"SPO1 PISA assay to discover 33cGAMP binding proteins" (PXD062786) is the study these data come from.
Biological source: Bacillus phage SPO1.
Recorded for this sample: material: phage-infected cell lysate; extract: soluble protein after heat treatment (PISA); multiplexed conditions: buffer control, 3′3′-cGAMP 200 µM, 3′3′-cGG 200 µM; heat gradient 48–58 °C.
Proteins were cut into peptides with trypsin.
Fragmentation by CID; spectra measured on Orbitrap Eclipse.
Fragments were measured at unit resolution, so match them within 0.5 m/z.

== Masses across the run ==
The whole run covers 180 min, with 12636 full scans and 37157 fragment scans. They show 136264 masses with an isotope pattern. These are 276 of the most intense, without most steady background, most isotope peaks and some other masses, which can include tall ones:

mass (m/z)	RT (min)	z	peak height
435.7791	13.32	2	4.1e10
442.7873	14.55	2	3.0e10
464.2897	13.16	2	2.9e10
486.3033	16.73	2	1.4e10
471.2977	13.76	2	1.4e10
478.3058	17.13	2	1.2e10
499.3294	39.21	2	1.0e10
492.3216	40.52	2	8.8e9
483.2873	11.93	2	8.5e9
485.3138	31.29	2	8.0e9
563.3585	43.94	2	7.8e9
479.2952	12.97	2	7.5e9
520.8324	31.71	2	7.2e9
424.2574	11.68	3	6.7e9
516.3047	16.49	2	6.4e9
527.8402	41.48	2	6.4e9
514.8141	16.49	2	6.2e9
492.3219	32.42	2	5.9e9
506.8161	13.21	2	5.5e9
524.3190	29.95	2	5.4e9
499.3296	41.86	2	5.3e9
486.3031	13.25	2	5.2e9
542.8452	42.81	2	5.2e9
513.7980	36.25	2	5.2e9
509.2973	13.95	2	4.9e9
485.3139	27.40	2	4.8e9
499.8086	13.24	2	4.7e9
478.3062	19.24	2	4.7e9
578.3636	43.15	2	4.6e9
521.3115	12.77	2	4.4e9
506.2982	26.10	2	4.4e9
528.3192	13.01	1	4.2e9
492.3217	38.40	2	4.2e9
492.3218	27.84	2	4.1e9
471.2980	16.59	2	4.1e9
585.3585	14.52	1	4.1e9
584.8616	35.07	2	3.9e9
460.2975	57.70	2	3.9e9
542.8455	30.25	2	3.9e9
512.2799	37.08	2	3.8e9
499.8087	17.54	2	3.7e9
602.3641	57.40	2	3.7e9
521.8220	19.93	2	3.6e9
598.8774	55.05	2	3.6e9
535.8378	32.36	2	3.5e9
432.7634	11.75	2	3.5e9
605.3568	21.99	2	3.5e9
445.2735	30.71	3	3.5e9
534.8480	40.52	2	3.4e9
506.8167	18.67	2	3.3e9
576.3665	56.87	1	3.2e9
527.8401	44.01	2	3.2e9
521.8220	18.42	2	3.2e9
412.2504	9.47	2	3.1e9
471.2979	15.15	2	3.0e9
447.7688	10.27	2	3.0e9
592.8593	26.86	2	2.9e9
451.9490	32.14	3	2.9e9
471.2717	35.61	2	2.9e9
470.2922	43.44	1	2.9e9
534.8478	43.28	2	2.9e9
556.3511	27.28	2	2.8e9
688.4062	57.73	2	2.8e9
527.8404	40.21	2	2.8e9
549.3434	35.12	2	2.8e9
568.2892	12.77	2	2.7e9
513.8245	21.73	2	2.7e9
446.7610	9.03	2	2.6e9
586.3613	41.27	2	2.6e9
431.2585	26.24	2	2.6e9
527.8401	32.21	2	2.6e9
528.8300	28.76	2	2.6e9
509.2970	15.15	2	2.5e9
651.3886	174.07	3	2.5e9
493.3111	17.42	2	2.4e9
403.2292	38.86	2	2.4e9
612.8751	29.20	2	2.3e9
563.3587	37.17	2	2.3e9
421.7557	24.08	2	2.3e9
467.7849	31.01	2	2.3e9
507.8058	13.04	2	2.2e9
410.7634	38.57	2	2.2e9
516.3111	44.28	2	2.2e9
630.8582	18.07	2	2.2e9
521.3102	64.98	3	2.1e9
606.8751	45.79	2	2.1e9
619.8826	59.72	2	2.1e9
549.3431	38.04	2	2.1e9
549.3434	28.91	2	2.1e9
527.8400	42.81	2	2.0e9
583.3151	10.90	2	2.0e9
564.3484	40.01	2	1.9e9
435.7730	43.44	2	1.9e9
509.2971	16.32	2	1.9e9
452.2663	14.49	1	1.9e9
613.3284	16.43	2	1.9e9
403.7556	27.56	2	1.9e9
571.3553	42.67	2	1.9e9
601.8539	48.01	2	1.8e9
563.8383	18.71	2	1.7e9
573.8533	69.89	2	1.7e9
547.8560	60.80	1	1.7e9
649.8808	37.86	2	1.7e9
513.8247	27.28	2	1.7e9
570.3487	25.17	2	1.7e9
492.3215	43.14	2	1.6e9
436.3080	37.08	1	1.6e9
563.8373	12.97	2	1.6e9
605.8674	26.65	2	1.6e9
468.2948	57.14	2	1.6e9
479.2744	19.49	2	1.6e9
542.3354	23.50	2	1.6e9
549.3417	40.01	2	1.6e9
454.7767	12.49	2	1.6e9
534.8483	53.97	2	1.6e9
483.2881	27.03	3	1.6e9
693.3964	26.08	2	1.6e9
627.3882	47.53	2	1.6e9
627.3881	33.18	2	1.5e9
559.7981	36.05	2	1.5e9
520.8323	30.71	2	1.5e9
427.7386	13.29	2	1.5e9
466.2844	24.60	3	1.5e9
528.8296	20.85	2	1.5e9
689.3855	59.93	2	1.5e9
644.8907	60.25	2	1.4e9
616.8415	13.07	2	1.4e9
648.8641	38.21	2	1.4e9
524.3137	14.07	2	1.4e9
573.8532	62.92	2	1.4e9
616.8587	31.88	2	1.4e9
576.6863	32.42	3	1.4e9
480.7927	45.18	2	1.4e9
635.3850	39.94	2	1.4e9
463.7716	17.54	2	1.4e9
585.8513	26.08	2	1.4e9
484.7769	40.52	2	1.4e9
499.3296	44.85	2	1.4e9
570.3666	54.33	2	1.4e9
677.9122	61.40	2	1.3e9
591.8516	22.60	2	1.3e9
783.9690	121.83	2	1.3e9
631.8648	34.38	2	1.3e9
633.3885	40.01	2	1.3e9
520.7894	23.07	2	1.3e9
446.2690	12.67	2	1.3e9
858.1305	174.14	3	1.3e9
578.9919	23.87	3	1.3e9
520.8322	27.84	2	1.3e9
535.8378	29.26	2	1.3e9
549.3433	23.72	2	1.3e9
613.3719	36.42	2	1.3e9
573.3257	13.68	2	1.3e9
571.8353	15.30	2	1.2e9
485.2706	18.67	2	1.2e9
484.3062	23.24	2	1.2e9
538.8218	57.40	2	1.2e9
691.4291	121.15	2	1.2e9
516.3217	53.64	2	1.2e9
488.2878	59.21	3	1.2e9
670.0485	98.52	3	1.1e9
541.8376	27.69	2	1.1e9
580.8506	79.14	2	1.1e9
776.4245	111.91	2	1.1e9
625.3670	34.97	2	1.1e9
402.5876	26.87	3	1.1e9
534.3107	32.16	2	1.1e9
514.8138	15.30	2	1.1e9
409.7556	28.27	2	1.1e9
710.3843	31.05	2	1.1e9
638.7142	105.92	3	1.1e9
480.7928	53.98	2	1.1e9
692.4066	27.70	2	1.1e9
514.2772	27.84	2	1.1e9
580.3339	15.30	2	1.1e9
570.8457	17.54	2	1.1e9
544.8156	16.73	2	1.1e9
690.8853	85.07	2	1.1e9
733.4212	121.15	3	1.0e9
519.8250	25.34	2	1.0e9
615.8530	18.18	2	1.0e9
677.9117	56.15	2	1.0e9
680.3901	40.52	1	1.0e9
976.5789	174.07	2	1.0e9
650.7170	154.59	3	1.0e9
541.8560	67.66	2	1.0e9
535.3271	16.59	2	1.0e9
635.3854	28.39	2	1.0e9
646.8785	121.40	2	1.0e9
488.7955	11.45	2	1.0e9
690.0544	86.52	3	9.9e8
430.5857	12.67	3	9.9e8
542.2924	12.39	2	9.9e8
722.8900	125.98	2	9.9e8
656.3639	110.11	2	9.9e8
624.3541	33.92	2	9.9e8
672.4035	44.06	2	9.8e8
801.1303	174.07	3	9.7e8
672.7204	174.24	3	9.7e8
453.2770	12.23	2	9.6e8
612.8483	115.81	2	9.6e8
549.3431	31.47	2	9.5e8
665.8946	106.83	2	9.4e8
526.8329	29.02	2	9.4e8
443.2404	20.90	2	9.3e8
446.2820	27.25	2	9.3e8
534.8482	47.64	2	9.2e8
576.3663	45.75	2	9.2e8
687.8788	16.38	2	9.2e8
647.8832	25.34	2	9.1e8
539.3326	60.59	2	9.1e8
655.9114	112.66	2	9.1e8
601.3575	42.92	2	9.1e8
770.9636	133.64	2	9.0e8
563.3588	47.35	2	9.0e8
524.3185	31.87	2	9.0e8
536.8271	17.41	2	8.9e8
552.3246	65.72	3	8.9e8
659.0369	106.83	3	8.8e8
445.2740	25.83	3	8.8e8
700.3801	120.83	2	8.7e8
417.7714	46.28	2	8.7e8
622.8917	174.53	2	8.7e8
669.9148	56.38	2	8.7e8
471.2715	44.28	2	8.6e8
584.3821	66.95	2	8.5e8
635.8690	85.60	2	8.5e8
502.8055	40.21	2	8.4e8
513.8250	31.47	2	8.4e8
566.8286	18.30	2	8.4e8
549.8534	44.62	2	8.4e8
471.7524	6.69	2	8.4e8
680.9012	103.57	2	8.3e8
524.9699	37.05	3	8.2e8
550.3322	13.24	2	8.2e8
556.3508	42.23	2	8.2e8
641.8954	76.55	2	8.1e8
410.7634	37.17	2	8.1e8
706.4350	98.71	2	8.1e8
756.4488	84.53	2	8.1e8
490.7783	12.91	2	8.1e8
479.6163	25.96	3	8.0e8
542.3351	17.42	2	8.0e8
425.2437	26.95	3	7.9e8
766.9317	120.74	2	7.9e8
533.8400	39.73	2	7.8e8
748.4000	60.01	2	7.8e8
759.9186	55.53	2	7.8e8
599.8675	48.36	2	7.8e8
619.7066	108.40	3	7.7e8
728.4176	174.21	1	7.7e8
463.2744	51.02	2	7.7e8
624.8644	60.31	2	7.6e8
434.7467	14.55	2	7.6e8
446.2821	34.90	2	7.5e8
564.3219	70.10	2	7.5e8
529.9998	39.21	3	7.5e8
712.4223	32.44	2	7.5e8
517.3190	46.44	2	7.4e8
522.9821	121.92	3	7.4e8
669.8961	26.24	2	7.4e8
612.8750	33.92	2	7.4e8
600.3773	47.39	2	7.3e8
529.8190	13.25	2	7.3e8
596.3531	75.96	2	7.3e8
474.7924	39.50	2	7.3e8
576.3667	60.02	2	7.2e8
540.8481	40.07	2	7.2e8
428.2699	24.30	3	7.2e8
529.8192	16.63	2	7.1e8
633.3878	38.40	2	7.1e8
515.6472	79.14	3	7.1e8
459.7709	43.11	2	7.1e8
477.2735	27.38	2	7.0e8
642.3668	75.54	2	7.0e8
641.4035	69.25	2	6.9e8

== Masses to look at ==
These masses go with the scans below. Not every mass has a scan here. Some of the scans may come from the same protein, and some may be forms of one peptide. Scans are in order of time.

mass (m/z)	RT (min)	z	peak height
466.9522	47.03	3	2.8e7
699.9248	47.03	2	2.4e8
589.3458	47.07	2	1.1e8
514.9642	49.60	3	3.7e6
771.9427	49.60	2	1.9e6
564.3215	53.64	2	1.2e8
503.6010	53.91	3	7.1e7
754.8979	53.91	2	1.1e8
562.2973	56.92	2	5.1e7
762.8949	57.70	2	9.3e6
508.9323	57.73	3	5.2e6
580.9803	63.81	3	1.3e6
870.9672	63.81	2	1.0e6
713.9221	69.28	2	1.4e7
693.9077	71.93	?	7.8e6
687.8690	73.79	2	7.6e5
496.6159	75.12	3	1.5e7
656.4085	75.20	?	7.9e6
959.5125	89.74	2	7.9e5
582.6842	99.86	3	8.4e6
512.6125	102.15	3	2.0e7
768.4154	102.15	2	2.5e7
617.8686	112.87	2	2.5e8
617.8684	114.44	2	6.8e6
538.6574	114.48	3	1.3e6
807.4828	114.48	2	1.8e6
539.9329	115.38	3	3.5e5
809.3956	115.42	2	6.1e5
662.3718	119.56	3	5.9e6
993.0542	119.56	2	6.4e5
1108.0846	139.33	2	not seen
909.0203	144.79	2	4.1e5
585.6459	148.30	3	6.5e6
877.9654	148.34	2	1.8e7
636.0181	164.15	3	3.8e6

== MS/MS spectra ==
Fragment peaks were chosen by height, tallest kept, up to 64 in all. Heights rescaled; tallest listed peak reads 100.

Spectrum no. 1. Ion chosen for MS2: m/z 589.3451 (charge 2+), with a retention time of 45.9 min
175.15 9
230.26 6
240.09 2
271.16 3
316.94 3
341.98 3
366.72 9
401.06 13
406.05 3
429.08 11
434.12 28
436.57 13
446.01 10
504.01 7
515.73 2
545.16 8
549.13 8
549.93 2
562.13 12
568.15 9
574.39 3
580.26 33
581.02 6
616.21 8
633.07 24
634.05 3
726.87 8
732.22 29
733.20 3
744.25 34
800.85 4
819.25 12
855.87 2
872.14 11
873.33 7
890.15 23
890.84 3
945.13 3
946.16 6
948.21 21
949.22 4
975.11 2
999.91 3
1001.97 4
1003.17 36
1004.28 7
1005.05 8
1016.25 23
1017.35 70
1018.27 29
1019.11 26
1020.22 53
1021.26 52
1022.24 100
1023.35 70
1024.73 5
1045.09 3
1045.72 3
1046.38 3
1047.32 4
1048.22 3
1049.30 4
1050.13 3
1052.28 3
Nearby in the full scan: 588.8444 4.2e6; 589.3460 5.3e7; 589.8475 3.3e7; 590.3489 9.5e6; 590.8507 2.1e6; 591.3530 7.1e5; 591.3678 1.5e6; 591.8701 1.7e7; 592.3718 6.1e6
Annotated peaks: b7 at 1003.17, y7 at 744.25, parent-H2O++ at 580.26, b4 at 732.22, b1 at 434.12, b3 at 633.07, b6 at 890.15, b5 at 819.25, b2 at 562.13, y4-NH3 at 429.08, y4 at 446.01, y1 at 175.15, y5 or b2-NH3 at 545.16, y6 or b3-NH3 at 616.21, b7 13C at 1004.28, a1 at 406.05, y3-NH3 at 341.98, b4 13C at 733.20, b3 13C at 634.05
Proposed sequence: (tmtpro)-EQAVSALR
Confidence in the match: 99%

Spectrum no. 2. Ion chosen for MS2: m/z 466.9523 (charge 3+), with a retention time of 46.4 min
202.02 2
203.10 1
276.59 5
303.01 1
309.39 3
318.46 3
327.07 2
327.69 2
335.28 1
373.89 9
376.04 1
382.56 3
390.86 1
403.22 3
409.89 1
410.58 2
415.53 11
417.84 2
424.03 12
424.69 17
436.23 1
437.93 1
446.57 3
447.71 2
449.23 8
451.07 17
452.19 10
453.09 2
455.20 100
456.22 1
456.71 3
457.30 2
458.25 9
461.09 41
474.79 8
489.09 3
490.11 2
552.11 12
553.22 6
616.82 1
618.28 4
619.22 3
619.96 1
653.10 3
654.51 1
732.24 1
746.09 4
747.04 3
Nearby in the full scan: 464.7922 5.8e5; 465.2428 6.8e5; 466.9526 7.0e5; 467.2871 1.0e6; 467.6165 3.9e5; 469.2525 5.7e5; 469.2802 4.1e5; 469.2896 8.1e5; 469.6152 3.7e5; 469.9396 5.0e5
Annotated peaks: y1 at 451.07, b5++ at 424.69, y2 at 552.11, b5-H2O++ or b5-NH3++ at 415.53, b4++ at 373.89, b6++ at 474.79, y2 13C at 553.22, y2++ at 276.59, b4 at 746.09, b3 at 618.28, b2 at 489.09, y3 at 653.10, y3++ at 327.07
Proposed sequence: (tmtpro)-AIEQTTK(tmtpro)
Confidence in the match: 99%

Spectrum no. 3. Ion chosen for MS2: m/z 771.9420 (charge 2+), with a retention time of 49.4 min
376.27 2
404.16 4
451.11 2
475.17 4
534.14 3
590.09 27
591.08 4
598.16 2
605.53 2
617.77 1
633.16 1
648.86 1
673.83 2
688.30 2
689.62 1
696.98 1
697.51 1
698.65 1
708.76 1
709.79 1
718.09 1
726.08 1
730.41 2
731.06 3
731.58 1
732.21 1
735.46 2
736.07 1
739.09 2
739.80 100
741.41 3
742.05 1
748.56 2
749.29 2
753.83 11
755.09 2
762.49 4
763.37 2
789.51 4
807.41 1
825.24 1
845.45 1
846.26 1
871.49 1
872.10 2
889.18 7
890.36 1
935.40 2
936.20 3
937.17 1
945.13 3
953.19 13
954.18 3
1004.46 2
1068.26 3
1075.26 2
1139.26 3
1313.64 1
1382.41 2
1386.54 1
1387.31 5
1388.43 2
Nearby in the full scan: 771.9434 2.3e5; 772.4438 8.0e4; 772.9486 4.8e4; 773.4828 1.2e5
Annotated peaks: b3 at 590.09, y5 at 953.19, b1 at 404.16, b3 13C at 591.08, b2 at 475.17, y7 at 1139.26, y6 at 1068.26, y5-NH3 at 936.20, y5 13C at 954.18, b6 at 945.13, b7-NH3 at 1075.26, y1 at 451.11, y5-H2O at 935.40, y5-NH3 13C at 937.17
Proposed sequence: (tmtpro)-VAN(deam)QQVM(ox)K(tmtpro)
Confidence in the match: 98%

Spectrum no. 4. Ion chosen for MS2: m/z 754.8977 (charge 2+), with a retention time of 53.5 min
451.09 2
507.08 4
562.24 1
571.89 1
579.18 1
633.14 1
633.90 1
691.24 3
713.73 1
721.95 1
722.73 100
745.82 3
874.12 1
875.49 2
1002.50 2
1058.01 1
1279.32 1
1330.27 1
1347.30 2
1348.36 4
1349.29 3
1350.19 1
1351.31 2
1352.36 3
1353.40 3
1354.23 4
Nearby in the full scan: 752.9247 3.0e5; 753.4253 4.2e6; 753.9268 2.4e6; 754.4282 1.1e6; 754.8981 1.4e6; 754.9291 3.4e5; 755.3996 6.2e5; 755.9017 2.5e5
Annotated peaks: b2 at 507.08, y3-NH3 at 691.24, parent-H2O++ at 745.82, y2 at 579.18
Proposed sequence: (tmtpro)-SDM(ox)FEQK(tmtpro)
Confidence in the match: 90%
From: ribonucleoside-diphosphate reductase (4, B6V2N0)

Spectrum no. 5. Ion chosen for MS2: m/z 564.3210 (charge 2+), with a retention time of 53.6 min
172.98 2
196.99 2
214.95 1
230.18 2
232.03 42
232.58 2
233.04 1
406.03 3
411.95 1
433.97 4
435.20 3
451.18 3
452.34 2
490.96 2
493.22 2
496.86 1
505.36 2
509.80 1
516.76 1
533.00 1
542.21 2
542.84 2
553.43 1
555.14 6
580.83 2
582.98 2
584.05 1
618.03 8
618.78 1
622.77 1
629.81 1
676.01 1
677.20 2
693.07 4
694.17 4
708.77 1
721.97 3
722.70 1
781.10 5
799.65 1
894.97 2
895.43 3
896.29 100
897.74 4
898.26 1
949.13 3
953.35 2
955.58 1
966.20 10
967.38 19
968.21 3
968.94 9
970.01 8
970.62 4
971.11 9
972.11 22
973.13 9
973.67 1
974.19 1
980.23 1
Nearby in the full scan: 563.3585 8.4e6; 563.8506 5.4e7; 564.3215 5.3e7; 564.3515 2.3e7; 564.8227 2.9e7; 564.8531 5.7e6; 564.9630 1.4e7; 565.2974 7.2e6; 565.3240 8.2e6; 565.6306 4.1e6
Annotated peaks: b5 at 896.29, y2 at 232.03, b3 at 618.03, parent-H2O++ at 555.14, b4 at 781.10, b1 at 406.03, y6 at 721.97
Proposed sequence: (tmtpro)-TVLYDGR
Confidence in the match: 95%

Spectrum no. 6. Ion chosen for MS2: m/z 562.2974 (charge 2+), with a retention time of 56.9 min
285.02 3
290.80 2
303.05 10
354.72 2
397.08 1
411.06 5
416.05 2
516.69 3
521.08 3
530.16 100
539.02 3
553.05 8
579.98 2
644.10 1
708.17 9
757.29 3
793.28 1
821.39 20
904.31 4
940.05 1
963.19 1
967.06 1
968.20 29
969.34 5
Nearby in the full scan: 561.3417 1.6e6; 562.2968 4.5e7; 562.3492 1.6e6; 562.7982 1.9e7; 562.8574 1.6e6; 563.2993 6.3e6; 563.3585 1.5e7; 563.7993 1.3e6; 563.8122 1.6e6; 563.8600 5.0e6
Annotated peaks: b6 at 968.20, b5 at 821.39, y2 at 303.05, b4 at 708.17, parent-H2O++ at 553.05, b6 13C at 969.34, y2-H2O at 285.02, y3 at 416.05
Proposed sequence: (tmtpro)-M(ox)GAQIFH
Confidence in the match: 99%

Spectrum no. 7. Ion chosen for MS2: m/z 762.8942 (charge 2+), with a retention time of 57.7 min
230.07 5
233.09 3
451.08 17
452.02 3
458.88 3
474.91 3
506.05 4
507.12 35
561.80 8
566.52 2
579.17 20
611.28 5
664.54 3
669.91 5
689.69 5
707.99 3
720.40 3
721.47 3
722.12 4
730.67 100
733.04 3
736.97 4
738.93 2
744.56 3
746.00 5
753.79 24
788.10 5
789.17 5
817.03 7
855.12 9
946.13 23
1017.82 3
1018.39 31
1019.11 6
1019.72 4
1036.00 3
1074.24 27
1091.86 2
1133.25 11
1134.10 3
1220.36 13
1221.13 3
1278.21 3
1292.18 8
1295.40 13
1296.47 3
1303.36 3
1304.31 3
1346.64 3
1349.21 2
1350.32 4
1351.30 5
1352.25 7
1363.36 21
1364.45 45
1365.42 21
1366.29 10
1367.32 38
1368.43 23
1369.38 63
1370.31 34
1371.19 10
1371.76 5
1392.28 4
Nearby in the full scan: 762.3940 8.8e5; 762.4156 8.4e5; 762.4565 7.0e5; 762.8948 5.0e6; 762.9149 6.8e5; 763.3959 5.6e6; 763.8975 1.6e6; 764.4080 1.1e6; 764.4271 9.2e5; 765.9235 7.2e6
Annotated peaks: b2 at 507.12, y5 at 1018.39, b6 at 1074.24, parent-H2O++ at 753.79, b5 at 946.13, y2 at 579.17, y1 at 451.08, y6 at 1133.25, y4 at 855.12, b4 at 817.03, b3 at 669.91, a4 at 789.17, y6 13C at 1134.10, y1 13C at 452.02
Proposed sequence: (tmtpro)-SDM(diox)FEQK(tmtpro)
Confidence in the match: 90%
From: ribonucleoside-diphosphate reductase (4, B6V2N0)

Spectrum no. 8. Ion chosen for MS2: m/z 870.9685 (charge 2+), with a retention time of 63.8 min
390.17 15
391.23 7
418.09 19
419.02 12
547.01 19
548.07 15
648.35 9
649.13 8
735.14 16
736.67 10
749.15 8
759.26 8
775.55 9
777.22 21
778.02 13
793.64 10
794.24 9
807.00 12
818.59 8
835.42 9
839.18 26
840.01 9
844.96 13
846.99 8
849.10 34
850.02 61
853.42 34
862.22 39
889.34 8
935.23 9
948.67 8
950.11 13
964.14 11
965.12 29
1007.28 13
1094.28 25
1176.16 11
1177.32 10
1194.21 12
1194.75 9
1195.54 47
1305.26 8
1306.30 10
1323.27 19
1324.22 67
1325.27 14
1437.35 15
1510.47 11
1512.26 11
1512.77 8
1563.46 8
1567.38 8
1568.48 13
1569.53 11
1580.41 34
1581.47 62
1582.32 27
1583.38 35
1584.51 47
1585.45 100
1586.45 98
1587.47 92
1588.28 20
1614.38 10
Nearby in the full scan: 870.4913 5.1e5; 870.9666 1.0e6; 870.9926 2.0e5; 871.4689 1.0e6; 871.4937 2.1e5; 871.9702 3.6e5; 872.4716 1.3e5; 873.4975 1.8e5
Annotated peaks: b4 at 777.22, b1 at 418.09, y13 at 1323.27, y5 or b2 at 547.01, y7 at 735.14, a1 at 390.17, b4 13C at 778.02, y12 or b9 at 1194.21, y10 at 964.14, y13-NH3 at 1306.30, b6 at 935.23, y6 or b3 at 648.35, b4-H2O at 759.26, a4 at 749.15, y13-H2O at 1305.26
Proposed sequence: (tmtpro)-IETETGASTATISR
Confidence in the match: 90%

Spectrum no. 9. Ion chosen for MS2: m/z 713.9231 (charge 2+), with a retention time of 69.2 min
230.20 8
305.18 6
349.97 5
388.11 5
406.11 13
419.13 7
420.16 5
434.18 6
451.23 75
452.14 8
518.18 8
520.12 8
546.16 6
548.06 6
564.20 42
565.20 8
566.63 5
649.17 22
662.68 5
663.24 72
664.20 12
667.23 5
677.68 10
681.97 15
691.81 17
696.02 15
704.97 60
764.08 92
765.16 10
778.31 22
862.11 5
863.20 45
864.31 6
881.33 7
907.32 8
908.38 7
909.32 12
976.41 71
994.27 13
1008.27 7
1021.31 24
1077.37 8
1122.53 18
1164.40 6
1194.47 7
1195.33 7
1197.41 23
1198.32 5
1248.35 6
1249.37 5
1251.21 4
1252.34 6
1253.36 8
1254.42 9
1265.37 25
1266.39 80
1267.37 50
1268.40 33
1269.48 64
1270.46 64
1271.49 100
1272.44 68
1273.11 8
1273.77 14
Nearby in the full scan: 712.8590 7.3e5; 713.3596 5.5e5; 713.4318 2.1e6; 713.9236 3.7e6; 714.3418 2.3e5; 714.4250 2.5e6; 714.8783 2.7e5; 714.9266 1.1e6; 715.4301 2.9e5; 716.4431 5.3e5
Annotated peaks: b4 at 764.08, y1 at 451.23, y3 at 663.24, b6 at 976.41, parent-H2O++ at 704.97, b5 at 863.20, y2 at 564.20, y6 at 1021.31, y4 at 778.31, b3 at 649.17, b1 at 406.11, y3 13C at 664.20, b4 13C at 765.16, b2 at 520.12, y2 13C at 565.20, y1 13C at 452.14, y5 at 907.32, y2-H2O at 546.16, b5 13C at 864.31, y1-NH3 at 434.18
Proposed sequence: (tmtpro)-TNEDVLK(tmtpro)
Confidence in the match: 90%
From: ribonucleoside-diphosphate reductase (4, B6V2N0)

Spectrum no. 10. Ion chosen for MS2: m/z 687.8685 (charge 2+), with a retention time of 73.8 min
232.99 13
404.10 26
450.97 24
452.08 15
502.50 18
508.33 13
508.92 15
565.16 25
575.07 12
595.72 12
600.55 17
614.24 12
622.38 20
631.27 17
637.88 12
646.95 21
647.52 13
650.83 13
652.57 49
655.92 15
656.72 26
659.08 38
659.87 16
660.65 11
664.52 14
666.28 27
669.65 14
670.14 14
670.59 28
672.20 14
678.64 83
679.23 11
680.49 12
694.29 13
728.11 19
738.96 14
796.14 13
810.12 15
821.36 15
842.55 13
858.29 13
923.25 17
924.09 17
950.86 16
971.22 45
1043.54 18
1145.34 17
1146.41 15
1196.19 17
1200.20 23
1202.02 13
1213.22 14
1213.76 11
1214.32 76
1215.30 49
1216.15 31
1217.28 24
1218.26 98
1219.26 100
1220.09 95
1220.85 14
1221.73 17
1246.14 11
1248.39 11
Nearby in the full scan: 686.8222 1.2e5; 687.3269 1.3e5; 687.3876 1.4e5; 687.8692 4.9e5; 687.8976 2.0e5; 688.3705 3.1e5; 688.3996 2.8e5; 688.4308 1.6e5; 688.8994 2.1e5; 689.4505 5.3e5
Annotated peaks: parent-H2O++ at 678.64, b5 at 971.22, y3 at 404.10, b2 at 565.16, b7 at 1200.20, y5 at 646.95, b3 at 728.11, y7 at 923.25, y6 at 810.12
Proposed sequence: (tmtpro)-FIYNEQTR
Confidence in the match: 70%

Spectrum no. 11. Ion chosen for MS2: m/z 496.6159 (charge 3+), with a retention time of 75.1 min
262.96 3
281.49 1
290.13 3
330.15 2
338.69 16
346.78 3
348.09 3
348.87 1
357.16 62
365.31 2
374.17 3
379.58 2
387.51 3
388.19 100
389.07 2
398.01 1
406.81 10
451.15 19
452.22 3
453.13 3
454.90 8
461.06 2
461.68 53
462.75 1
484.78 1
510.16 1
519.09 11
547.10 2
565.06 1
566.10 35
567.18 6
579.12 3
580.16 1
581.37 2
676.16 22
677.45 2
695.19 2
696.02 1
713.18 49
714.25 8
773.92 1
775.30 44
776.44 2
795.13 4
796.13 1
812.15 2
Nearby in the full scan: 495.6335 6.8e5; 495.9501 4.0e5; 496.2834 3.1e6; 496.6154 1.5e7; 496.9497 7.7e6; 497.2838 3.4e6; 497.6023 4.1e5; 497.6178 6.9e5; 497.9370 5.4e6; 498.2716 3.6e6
Annotated peaks: b4++ at 388.19, y3++ at 357.16, b5++ at 461.68, y3 at 713.18, b4 at 775.30, y2 at 566.10, b3 at 676.16, y1 at 451.15, b3++ at 338.69, y4++ at 406.81, y3 13C at 714.25, y2 13C at 567.18, y1 13C at 452.22, b4 13C at 776.44
Proposed sequence: (tmtpro)-QNEVFDK(tmtpro)
Confidence in the match: 99%
From: ribonucleoside-diphosphate reductase (4, B6V2N0)

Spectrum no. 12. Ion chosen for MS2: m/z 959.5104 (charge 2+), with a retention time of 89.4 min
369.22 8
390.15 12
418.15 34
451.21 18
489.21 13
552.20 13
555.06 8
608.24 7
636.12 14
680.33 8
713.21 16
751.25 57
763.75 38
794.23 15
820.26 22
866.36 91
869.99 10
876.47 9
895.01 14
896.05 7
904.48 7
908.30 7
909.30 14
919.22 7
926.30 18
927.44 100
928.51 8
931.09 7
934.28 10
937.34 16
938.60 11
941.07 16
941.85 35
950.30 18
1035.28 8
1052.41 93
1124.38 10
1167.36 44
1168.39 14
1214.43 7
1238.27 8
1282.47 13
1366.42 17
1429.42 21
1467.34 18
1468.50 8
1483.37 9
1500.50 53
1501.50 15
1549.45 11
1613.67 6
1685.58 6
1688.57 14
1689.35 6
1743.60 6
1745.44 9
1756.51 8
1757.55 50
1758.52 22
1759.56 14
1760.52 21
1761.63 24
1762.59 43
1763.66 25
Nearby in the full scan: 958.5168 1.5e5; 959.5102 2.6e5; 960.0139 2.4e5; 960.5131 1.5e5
Annotated peaks: y7 at 1052.41, b5 at 866.36, b4 at 751.25, y11 at 1500.50, y8 at 1167.36, b1 at 418.15, y10 at 1429.42, y1 at 451.21, b11 at 1467.34, parent-H2O++ at 950.30, b10 at 1366.42, y11 13C at 1501.50, y4 at 794.23, b3 at 636.12, y8 13C at 1168.39, b2 at 489.21, y2 at 552.20, y9 at 1282.47, a1 at 390.15, b8 at 1124.38, y3 at 680.33, y7-NH3 at 1035.28, b9 at 1238.27, b11 13C at 1468.50, a3 at 608.24, y5 at 908.30
Proposed sequence: (tmtpro)-IAFDDGSNNQTK(tmtpro)
Confidence in the match: 99%
From: ribonucleoside-diphosphate reductase (4, B6V2N0)

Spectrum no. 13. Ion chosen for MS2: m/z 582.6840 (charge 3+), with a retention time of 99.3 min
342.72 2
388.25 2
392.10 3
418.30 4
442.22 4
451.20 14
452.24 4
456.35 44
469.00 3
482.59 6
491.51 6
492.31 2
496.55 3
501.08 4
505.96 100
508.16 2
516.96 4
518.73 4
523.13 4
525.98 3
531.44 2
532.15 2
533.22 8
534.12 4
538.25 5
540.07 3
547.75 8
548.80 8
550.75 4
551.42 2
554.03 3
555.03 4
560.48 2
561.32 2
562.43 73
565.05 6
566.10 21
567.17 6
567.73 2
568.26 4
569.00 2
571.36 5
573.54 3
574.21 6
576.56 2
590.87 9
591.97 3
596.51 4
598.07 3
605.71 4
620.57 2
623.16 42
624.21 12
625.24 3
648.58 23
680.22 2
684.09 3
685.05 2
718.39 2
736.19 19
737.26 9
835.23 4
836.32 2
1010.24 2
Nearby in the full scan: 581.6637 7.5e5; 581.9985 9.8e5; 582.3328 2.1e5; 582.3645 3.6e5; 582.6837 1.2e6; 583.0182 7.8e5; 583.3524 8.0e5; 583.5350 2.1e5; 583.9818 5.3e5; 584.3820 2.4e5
Annotated peaks: b6++ at 505.96, b7++ at 562.43, b5++ at 456.35, y3 at 623.16, b9++ at 648.58, y2 at 566.10, y4 at 736.19, y1 at 451.20, y3 13C at 624.21, y4 13C at 737.26, b8++ at 590.87, y2 13C at 567.17, b1 at 442.22, y5 at 835.23, y1 13C at 452.24, b3 at 684.09, y5 13C at 836.32
Proposed sequence: (tmtpro)-HIEVQVIGDK(tmtpro)
Confidence in the match: 99%

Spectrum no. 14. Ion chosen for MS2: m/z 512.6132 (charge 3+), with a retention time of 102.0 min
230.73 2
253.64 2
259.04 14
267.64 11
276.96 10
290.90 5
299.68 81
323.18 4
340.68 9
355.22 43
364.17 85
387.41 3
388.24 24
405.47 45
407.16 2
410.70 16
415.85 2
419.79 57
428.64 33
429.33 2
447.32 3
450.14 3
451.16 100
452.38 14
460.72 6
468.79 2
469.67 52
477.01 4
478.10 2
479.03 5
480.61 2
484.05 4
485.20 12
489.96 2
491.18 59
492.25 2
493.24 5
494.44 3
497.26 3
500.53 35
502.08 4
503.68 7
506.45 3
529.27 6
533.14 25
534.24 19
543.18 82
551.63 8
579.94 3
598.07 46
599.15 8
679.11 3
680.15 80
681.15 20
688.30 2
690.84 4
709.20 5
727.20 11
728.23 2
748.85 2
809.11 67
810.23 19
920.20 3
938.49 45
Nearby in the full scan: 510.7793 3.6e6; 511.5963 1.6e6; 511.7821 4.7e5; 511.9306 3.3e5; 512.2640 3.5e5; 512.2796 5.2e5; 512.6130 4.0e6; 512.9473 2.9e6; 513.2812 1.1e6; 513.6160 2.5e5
Annotated peaks: y1 at 451.16, y3++ at 364.17, b6++ at 543.18, y2++ at 299.68, b3 at 680.15, b4 at 809.11, b5++ at 469.67, y2 at 598.07, b4++ at 405.47, y4++ at 428.64, b2 at 533.14, b3 13C at 681.15, b4 13C at 810.23, y3 at 727.20, b3++ at 340.68, y2 13C at 599.15, y3-H2O at 709.20, y5++ at 502.08, y3 13C at 728.23
Proposed sequence: (tmtpro)-DLFEEM(ox)K(tmtpro)
Confidence in the match: 99%

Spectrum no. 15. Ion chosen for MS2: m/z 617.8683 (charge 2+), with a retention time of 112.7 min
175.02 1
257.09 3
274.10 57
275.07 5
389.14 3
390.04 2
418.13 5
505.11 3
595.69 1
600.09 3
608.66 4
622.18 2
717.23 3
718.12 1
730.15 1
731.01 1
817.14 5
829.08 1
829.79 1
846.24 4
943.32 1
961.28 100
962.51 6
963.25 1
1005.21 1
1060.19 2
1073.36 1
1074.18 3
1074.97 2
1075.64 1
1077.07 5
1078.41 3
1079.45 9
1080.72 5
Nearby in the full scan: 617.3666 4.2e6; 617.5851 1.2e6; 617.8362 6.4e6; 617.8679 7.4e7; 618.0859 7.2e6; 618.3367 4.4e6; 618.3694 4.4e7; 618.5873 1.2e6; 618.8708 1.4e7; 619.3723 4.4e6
Annotated peaks: b6 at 961.28, y2 at 274.10, b1 at 418.13, y7 at 817.14, parent-H2O++ at 608.66, b5 at 846.24, b4 at 717.23, b2 at 505.11, y2-NH3 at 257.09, y3 at 389.14, b7 at 1060.19, b4 13C at 718.12, b6-H2O at 943.32
Proposed sequence: (tmtpro)-ISLVEDVR
Confidence in the match: 99%
From: ribonucleoside-diphosphate reductase (4, B6V2N0)

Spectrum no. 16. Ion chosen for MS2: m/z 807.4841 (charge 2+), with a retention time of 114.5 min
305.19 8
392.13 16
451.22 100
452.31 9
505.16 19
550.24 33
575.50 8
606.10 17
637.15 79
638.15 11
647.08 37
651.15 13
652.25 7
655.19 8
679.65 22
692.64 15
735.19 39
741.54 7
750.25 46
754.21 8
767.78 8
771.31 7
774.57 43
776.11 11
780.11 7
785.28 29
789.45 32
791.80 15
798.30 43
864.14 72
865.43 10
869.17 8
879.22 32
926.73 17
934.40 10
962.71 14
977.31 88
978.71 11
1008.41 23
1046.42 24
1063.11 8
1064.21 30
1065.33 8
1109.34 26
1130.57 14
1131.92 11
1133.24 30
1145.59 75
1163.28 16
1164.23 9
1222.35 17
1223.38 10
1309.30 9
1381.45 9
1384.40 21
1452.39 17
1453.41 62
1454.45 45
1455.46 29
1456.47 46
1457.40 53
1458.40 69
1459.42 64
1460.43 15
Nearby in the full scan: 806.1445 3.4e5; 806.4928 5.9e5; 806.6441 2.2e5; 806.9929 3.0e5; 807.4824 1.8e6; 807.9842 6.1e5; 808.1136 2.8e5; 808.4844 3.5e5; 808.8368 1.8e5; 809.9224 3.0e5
Annotated peaks: y1 at 451.22, b6 at 977.31, y3 at 637.15, b5 at 864.14, y4 at 750.25, parent-H2O++ at 798.30, b4 at 735.19, y2 at 550.24, y5 at 879.22, b7 at 1064.21, y7 at 1109.34, b7-H2O at 1046.42, y6 at 1008.41, b2 at 505.16, y8 at 1222.35, b3 at 606.10, b1 at 392.13, b8 at 1163.28, y3 13C at 638.15, y8 13C at 1223.38, y1 13C at 452.31, b8 13C at 1164.23, b7 13C at 1065.33
Proposed sequence: (tmtpro)-SLTEEISVK(tmtpro)
Confidence in the match: 99%

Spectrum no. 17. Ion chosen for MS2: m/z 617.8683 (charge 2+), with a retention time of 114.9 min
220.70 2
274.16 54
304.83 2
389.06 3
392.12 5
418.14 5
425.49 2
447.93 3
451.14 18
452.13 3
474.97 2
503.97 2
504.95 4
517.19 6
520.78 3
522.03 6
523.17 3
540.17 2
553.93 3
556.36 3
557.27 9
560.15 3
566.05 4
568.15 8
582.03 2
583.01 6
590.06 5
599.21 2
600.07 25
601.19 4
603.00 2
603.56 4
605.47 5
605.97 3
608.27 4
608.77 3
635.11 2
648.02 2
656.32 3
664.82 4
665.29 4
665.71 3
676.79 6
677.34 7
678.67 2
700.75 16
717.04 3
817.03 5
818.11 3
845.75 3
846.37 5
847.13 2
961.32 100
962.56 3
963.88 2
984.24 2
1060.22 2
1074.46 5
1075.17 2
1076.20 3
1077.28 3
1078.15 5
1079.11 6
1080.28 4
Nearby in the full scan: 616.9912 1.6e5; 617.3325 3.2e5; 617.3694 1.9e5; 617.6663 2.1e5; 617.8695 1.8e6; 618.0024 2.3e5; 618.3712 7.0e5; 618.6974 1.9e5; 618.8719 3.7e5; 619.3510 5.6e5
Same precursor as scan 15, but 2 min later. The peaks in common include that scan's b1, b5, b6, y2 and y3.
Annotated peaks: b6 at 961.32, y2 at 274.16, y5-NH3 or b3-H2O at 600.07, b1 at 418.14, b5 at 846.37, y3 at 389.06, y5-H2O at 599.21
Proposed sequence: (tmtpro)-ISLVEDVR
Confidence in the match: 95%
From: ribonucleoside-diphosphate reductase (4, B6V2N0)

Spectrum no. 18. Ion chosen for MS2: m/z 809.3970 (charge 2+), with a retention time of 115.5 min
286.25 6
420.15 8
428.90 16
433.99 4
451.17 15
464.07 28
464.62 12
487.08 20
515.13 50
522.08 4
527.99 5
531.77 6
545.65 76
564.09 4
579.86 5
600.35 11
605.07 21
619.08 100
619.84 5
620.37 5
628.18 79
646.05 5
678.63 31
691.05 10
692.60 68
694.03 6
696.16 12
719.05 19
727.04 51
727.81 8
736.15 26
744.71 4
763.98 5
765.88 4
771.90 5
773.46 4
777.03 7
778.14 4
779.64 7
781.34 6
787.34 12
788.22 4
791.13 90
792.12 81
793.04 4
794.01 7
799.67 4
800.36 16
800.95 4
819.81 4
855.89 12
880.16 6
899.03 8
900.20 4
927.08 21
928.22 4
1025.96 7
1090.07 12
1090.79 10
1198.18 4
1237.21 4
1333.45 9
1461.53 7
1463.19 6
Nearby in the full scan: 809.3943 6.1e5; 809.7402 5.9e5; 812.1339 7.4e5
Annotated peaks: b8++ at 619.08, b7++ at 545.65, b9++ at 692.60, b6++ at 464.07, b10++ at 736.15, b6 at 927.08, b4 at 719.05, parent-H2O++ at 800.36, b7 at 1090.07, y5 at 691.05, b1 at 420.15, y7 at 899.03, y4 at 527.99, b6 13C at 928.22, y10 at 1198.18, b8 at 1237.21, y7 13C at 900.20
Proposed sequence: (tmtpro)-DEVAHAYFFSQ
Confidence in the match: 90%
From: ribonucleoside-diphosphate reductase (4, B6V2N0)

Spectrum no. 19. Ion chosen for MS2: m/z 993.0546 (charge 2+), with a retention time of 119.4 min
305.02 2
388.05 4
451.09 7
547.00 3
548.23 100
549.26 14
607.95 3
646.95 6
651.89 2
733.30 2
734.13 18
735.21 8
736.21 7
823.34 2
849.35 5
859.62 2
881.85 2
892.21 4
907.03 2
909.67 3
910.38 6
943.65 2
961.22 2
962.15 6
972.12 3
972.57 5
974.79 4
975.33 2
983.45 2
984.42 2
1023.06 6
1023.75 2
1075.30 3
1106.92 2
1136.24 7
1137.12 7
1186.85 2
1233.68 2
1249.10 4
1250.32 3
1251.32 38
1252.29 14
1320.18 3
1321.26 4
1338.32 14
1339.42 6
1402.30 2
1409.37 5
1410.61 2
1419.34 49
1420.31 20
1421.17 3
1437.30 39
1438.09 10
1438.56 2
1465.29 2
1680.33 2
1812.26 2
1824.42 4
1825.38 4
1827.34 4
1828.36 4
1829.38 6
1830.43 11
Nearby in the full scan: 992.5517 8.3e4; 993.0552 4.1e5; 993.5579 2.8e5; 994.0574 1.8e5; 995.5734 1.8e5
Annotated peaks: y2 at 548.23, b11-H2O at 1419.34, b11 at 1437.30, b9 at 1251.32, b11-H2O 13C at 1420.31, y4 at 734.13, y2 13C at 549.26, b9 13C at 1252.29, b10 at 1338.32, y4 13C at 735.21, y1 at 451.09, b8 at 1136.24, b6 at 910.38, b7 at 1023.06, y3 at 646.95, b10 13C at 1339.42, y6 at 962.15, y5 at 849.35, a11 at 1409.37, b10-NH3 at 1321.26, b6-H2O at 892.21, y7 at 1075.30, y11++ at 733.30
Proposed sequence: (tmtpro)-NTSESSLLDSVPK(tmtpro)
Confidence in the match: 99%

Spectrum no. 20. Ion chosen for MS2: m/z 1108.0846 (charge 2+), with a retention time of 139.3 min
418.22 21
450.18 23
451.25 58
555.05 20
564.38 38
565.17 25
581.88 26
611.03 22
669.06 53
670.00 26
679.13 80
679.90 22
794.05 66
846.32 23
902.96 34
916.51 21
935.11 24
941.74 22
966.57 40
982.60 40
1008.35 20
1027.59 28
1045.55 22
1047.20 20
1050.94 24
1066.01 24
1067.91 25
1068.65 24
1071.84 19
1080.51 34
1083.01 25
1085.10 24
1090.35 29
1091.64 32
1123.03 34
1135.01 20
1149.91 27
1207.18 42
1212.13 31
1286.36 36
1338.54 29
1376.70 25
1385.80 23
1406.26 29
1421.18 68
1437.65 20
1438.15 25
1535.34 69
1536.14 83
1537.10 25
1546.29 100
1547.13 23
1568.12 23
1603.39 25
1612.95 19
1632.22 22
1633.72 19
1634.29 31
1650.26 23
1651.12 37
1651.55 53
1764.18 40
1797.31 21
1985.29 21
Annotated peaks: no ion series assigned
Proposed sequence: no confident match

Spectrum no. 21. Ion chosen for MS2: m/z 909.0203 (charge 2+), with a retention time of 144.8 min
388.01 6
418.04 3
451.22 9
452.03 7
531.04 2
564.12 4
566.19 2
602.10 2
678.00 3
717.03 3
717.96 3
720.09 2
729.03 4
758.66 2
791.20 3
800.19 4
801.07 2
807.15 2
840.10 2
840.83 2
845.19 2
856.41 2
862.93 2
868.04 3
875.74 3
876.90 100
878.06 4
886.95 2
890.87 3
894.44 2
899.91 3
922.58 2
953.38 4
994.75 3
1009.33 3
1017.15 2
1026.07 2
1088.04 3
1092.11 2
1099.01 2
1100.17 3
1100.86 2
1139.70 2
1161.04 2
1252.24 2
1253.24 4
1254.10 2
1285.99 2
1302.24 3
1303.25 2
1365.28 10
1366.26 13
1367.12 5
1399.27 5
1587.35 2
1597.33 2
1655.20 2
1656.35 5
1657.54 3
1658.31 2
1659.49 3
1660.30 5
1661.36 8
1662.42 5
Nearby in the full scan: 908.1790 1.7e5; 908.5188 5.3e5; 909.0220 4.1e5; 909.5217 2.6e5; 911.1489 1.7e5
Annotated peaks: b9 at 1366.26, y1 at 451.22, b9 13C at 1367.12, y3 at 729.03, y4 at 800.19, parent-H2O++ at 899.91, b4 at 791.20, y6-NH3 at 1009.33, b3 at 678.00, y2 at 566.19, b2-H2O at 531.04, y4 13C at 801.07
Proposed sequence: (tmtpro)-M(ox)PELIIAYDK(tmtpro)
Confidence in the match: 99%

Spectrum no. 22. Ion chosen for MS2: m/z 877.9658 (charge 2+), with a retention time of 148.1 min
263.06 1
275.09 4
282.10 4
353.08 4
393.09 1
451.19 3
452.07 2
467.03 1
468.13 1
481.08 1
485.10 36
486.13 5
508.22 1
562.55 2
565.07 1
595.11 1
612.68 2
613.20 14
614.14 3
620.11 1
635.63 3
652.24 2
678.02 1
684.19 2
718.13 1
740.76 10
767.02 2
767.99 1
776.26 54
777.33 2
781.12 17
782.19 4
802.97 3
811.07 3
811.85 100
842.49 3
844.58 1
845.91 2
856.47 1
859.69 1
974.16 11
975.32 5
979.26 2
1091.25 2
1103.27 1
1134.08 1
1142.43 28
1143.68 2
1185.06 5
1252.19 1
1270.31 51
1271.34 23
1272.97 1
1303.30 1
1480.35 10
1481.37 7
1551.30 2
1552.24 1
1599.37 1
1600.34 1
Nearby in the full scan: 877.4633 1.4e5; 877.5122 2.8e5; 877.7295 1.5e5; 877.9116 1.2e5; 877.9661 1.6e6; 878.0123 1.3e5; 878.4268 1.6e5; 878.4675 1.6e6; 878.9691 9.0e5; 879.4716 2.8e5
Annotated peaks: y7 at 776.26, b8 at 1270.31, y5 at 485.10, b7 at 1142.43, b8 13C at 1271.34, b4 at 781.12, y6 at 613.20, y9 at 974.16, b10 at 1480.35, b10 13C at 1481.37, y5 13C at 486.13, y9 13C at 975.32, y3 at 275.09, b4 13C at 782.19, y6 13C at 614.14, b6 at 979.26, b3 at 652.24, y7 13C at 777.33
Proposed sequence: (tmtpro)-FLSEPTYQPIAAN
Confidence in the match: 99%
From: ribonucleoside-diphosphate reductase (4, B6V2N0)

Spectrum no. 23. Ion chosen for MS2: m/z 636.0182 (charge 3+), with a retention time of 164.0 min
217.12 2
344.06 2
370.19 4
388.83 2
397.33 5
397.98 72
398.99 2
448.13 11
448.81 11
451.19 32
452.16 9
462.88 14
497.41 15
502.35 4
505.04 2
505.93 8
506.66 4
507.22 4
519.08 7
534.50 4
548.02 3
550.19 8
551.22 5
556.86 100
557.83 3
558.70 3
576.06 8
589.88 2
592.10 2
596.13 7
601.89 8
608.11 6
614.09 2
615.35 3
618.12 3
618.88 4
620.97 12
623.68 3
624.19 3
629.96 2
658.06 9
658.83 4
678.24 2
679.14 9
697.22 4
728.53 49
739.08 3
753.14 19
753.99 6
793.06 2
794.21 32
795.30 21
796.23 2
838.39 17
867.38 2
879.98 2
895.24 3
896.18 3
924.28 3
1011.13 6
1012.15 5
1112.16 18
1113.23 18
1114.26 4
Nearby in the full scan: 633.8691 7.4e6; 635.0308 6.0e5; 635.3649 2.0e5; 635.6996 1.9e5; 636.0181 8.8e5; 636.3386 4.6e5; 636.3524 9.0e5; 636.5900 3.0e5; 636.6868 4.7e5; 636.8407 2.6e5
Annotated peaks: b7++ at 556.86, y4++ at 397.98, b10++ at 728.53, y1 at 451.19, y4 at 794.21, y4 13C at 795.30, b7 at 1112.16, b6-H2O++ or b6-NH3++ at 497.41, y5++ at 448.13, y1 13C at 452.16, y3-H2O or b9++ at 679.14, b6++ at 505.93, y2 at 550.19, b6 at 1011.13, b6 13C at 1012.15, y3 at 697.22, y5 at 895.24
Proposed sequence: (tmtpro)-DDFESITPFVK(tmtpro)
Confidence in the match: 99%

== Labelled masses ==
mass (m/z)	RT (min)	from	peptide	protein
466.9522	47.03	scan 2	(tmtpro)-AIEQTTK(tmtpro)	-
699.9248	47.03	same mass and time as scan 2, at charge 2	(tmtpro)-AIEQTTK(tmtpro)	-
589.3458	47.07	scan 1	(tmtpro)-EQAVSALR	-
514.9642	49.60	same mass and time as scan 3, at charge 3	(tmtpro)-VAN(deam)QQVM(ox)K(tmtpro)	-
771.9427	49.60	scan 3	(tmtpro)-VAN(deam)QQVM(ox)K(tmtpro)	-
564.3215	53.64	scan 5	(tmtpro)-TVLYDGR	-
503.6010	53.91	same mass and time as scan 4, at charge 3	(tmtpro)-SDM(ox)FEQK(tmtpro)	ribonucleoside-diphosphate reductase (B6V2N0)
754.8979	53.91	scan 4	(tmtpro)-SDM(ox)FEQK(tmtpro)	ribonucleoside-diphosphate reductase (B6V2N0)
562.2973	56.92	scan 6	(tmtpro)-M(ox)GAQIFH	-
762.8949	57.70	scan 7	(tmtpro)-SDM(diox)FEQK(tmtpro)	ribonucleoside-diphosphate reductase (B6V2N0)
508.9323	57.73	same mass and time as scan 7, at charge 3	(tmtpro)-SDM(diox)FEQK(tmtpro)	ribonucleoside-diphosphate reductase (B6V2N0)
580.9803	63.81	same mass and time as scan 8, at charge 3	(tmtpro)-IETETGASTATISR	-
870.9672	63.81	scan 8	(tmtpro)-IETETGASTATISR	-
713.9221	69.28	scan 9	(tmtpro)-TNEDVLK(tmtpro)	ribonucleoside-diphosphate reductase (B6V2N0)
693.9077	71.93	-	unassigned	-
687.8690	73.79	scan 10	(tmtpro)-FIYNEQTR (uncertain)	-
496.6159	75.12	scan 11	(tmtpro)-QNEVFDK(tmtpro)	ribonucleoside-diphosphate reductase (B6V2N0)
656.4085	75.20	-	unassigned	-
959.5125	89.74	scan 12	(tmtpro)-IAFDDGSNNQTK(tmtpro)	ribonucleoside-diphosphate reductase (B6V2N0)
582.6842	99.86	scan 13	(tmtpro)-HIEVQVIGDK(tmtpro)	-
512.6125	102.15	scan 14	(tmtpro)-DLFEEM(ox)K(tmtpro)	-
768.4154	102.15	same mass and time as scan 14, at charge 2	(tmtpro)-DLFEEM(ox)K(tmtpro)	-
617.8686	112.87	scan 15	(tmtpro)-ISLVEDVR	ribonucleoside-diphosphate reductase (B6V2N0)
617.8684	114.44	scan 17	(tmtpro)-ISLVEDVR	ribonucleoside-diphosphate reductase (B6V2N0)
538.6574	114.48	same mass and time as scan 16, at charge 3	(tmtpro)-SLTEEISVK(tmtpro)	-
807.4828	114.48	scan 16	(tmtpro)-SLTEEISVK(tmtpro)	-
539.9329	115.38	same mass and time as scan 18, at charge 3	(tmtpro)-DEVAHAYFFSQ	ribonucleoside-diphosphate reductase (B6V2N0)
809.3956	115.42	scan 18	(tmtpro)-DEVAHAYFFSQ	ribonucleoside-diphosphate reductase (B6V2N0)
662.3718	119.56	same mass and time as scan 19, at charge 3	(tmtpro)-NTSESSLLDSVPK(tmtpro)	-
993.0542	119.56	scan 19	(tmtpro)-NTSESSLLDSVPK(tmtpro)	-
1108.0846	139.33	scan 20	unassigned	-
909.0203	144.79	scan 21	(tmtpro)-M(ox)PELIIAYDK(tmtpro)	-
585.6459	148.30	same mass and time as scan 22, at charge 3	(tmtpro)-FLSEPTYQPIAAN	ribonucleoside-diphosphate reductase (B6V2N0)
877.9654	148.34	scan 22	(tmtpro)-FLSEPTYQPIAAN	ribonucleoside-diphosphate reductase (B6V2N0)
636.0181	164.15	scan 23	(tmtpro)-DDFESITPFVK(tmtpro)	-

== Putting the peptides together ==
- Scans 4, 7, 9, 11, 12, 15, 17, 18 and 22: 7 peptides of ribonucleoside-diphosphate reductase (4, B6V2N0). These scans cover residues 57-64, 101-113, 139-145, 148-154, 219-229 and 312-330 of its 346 residues.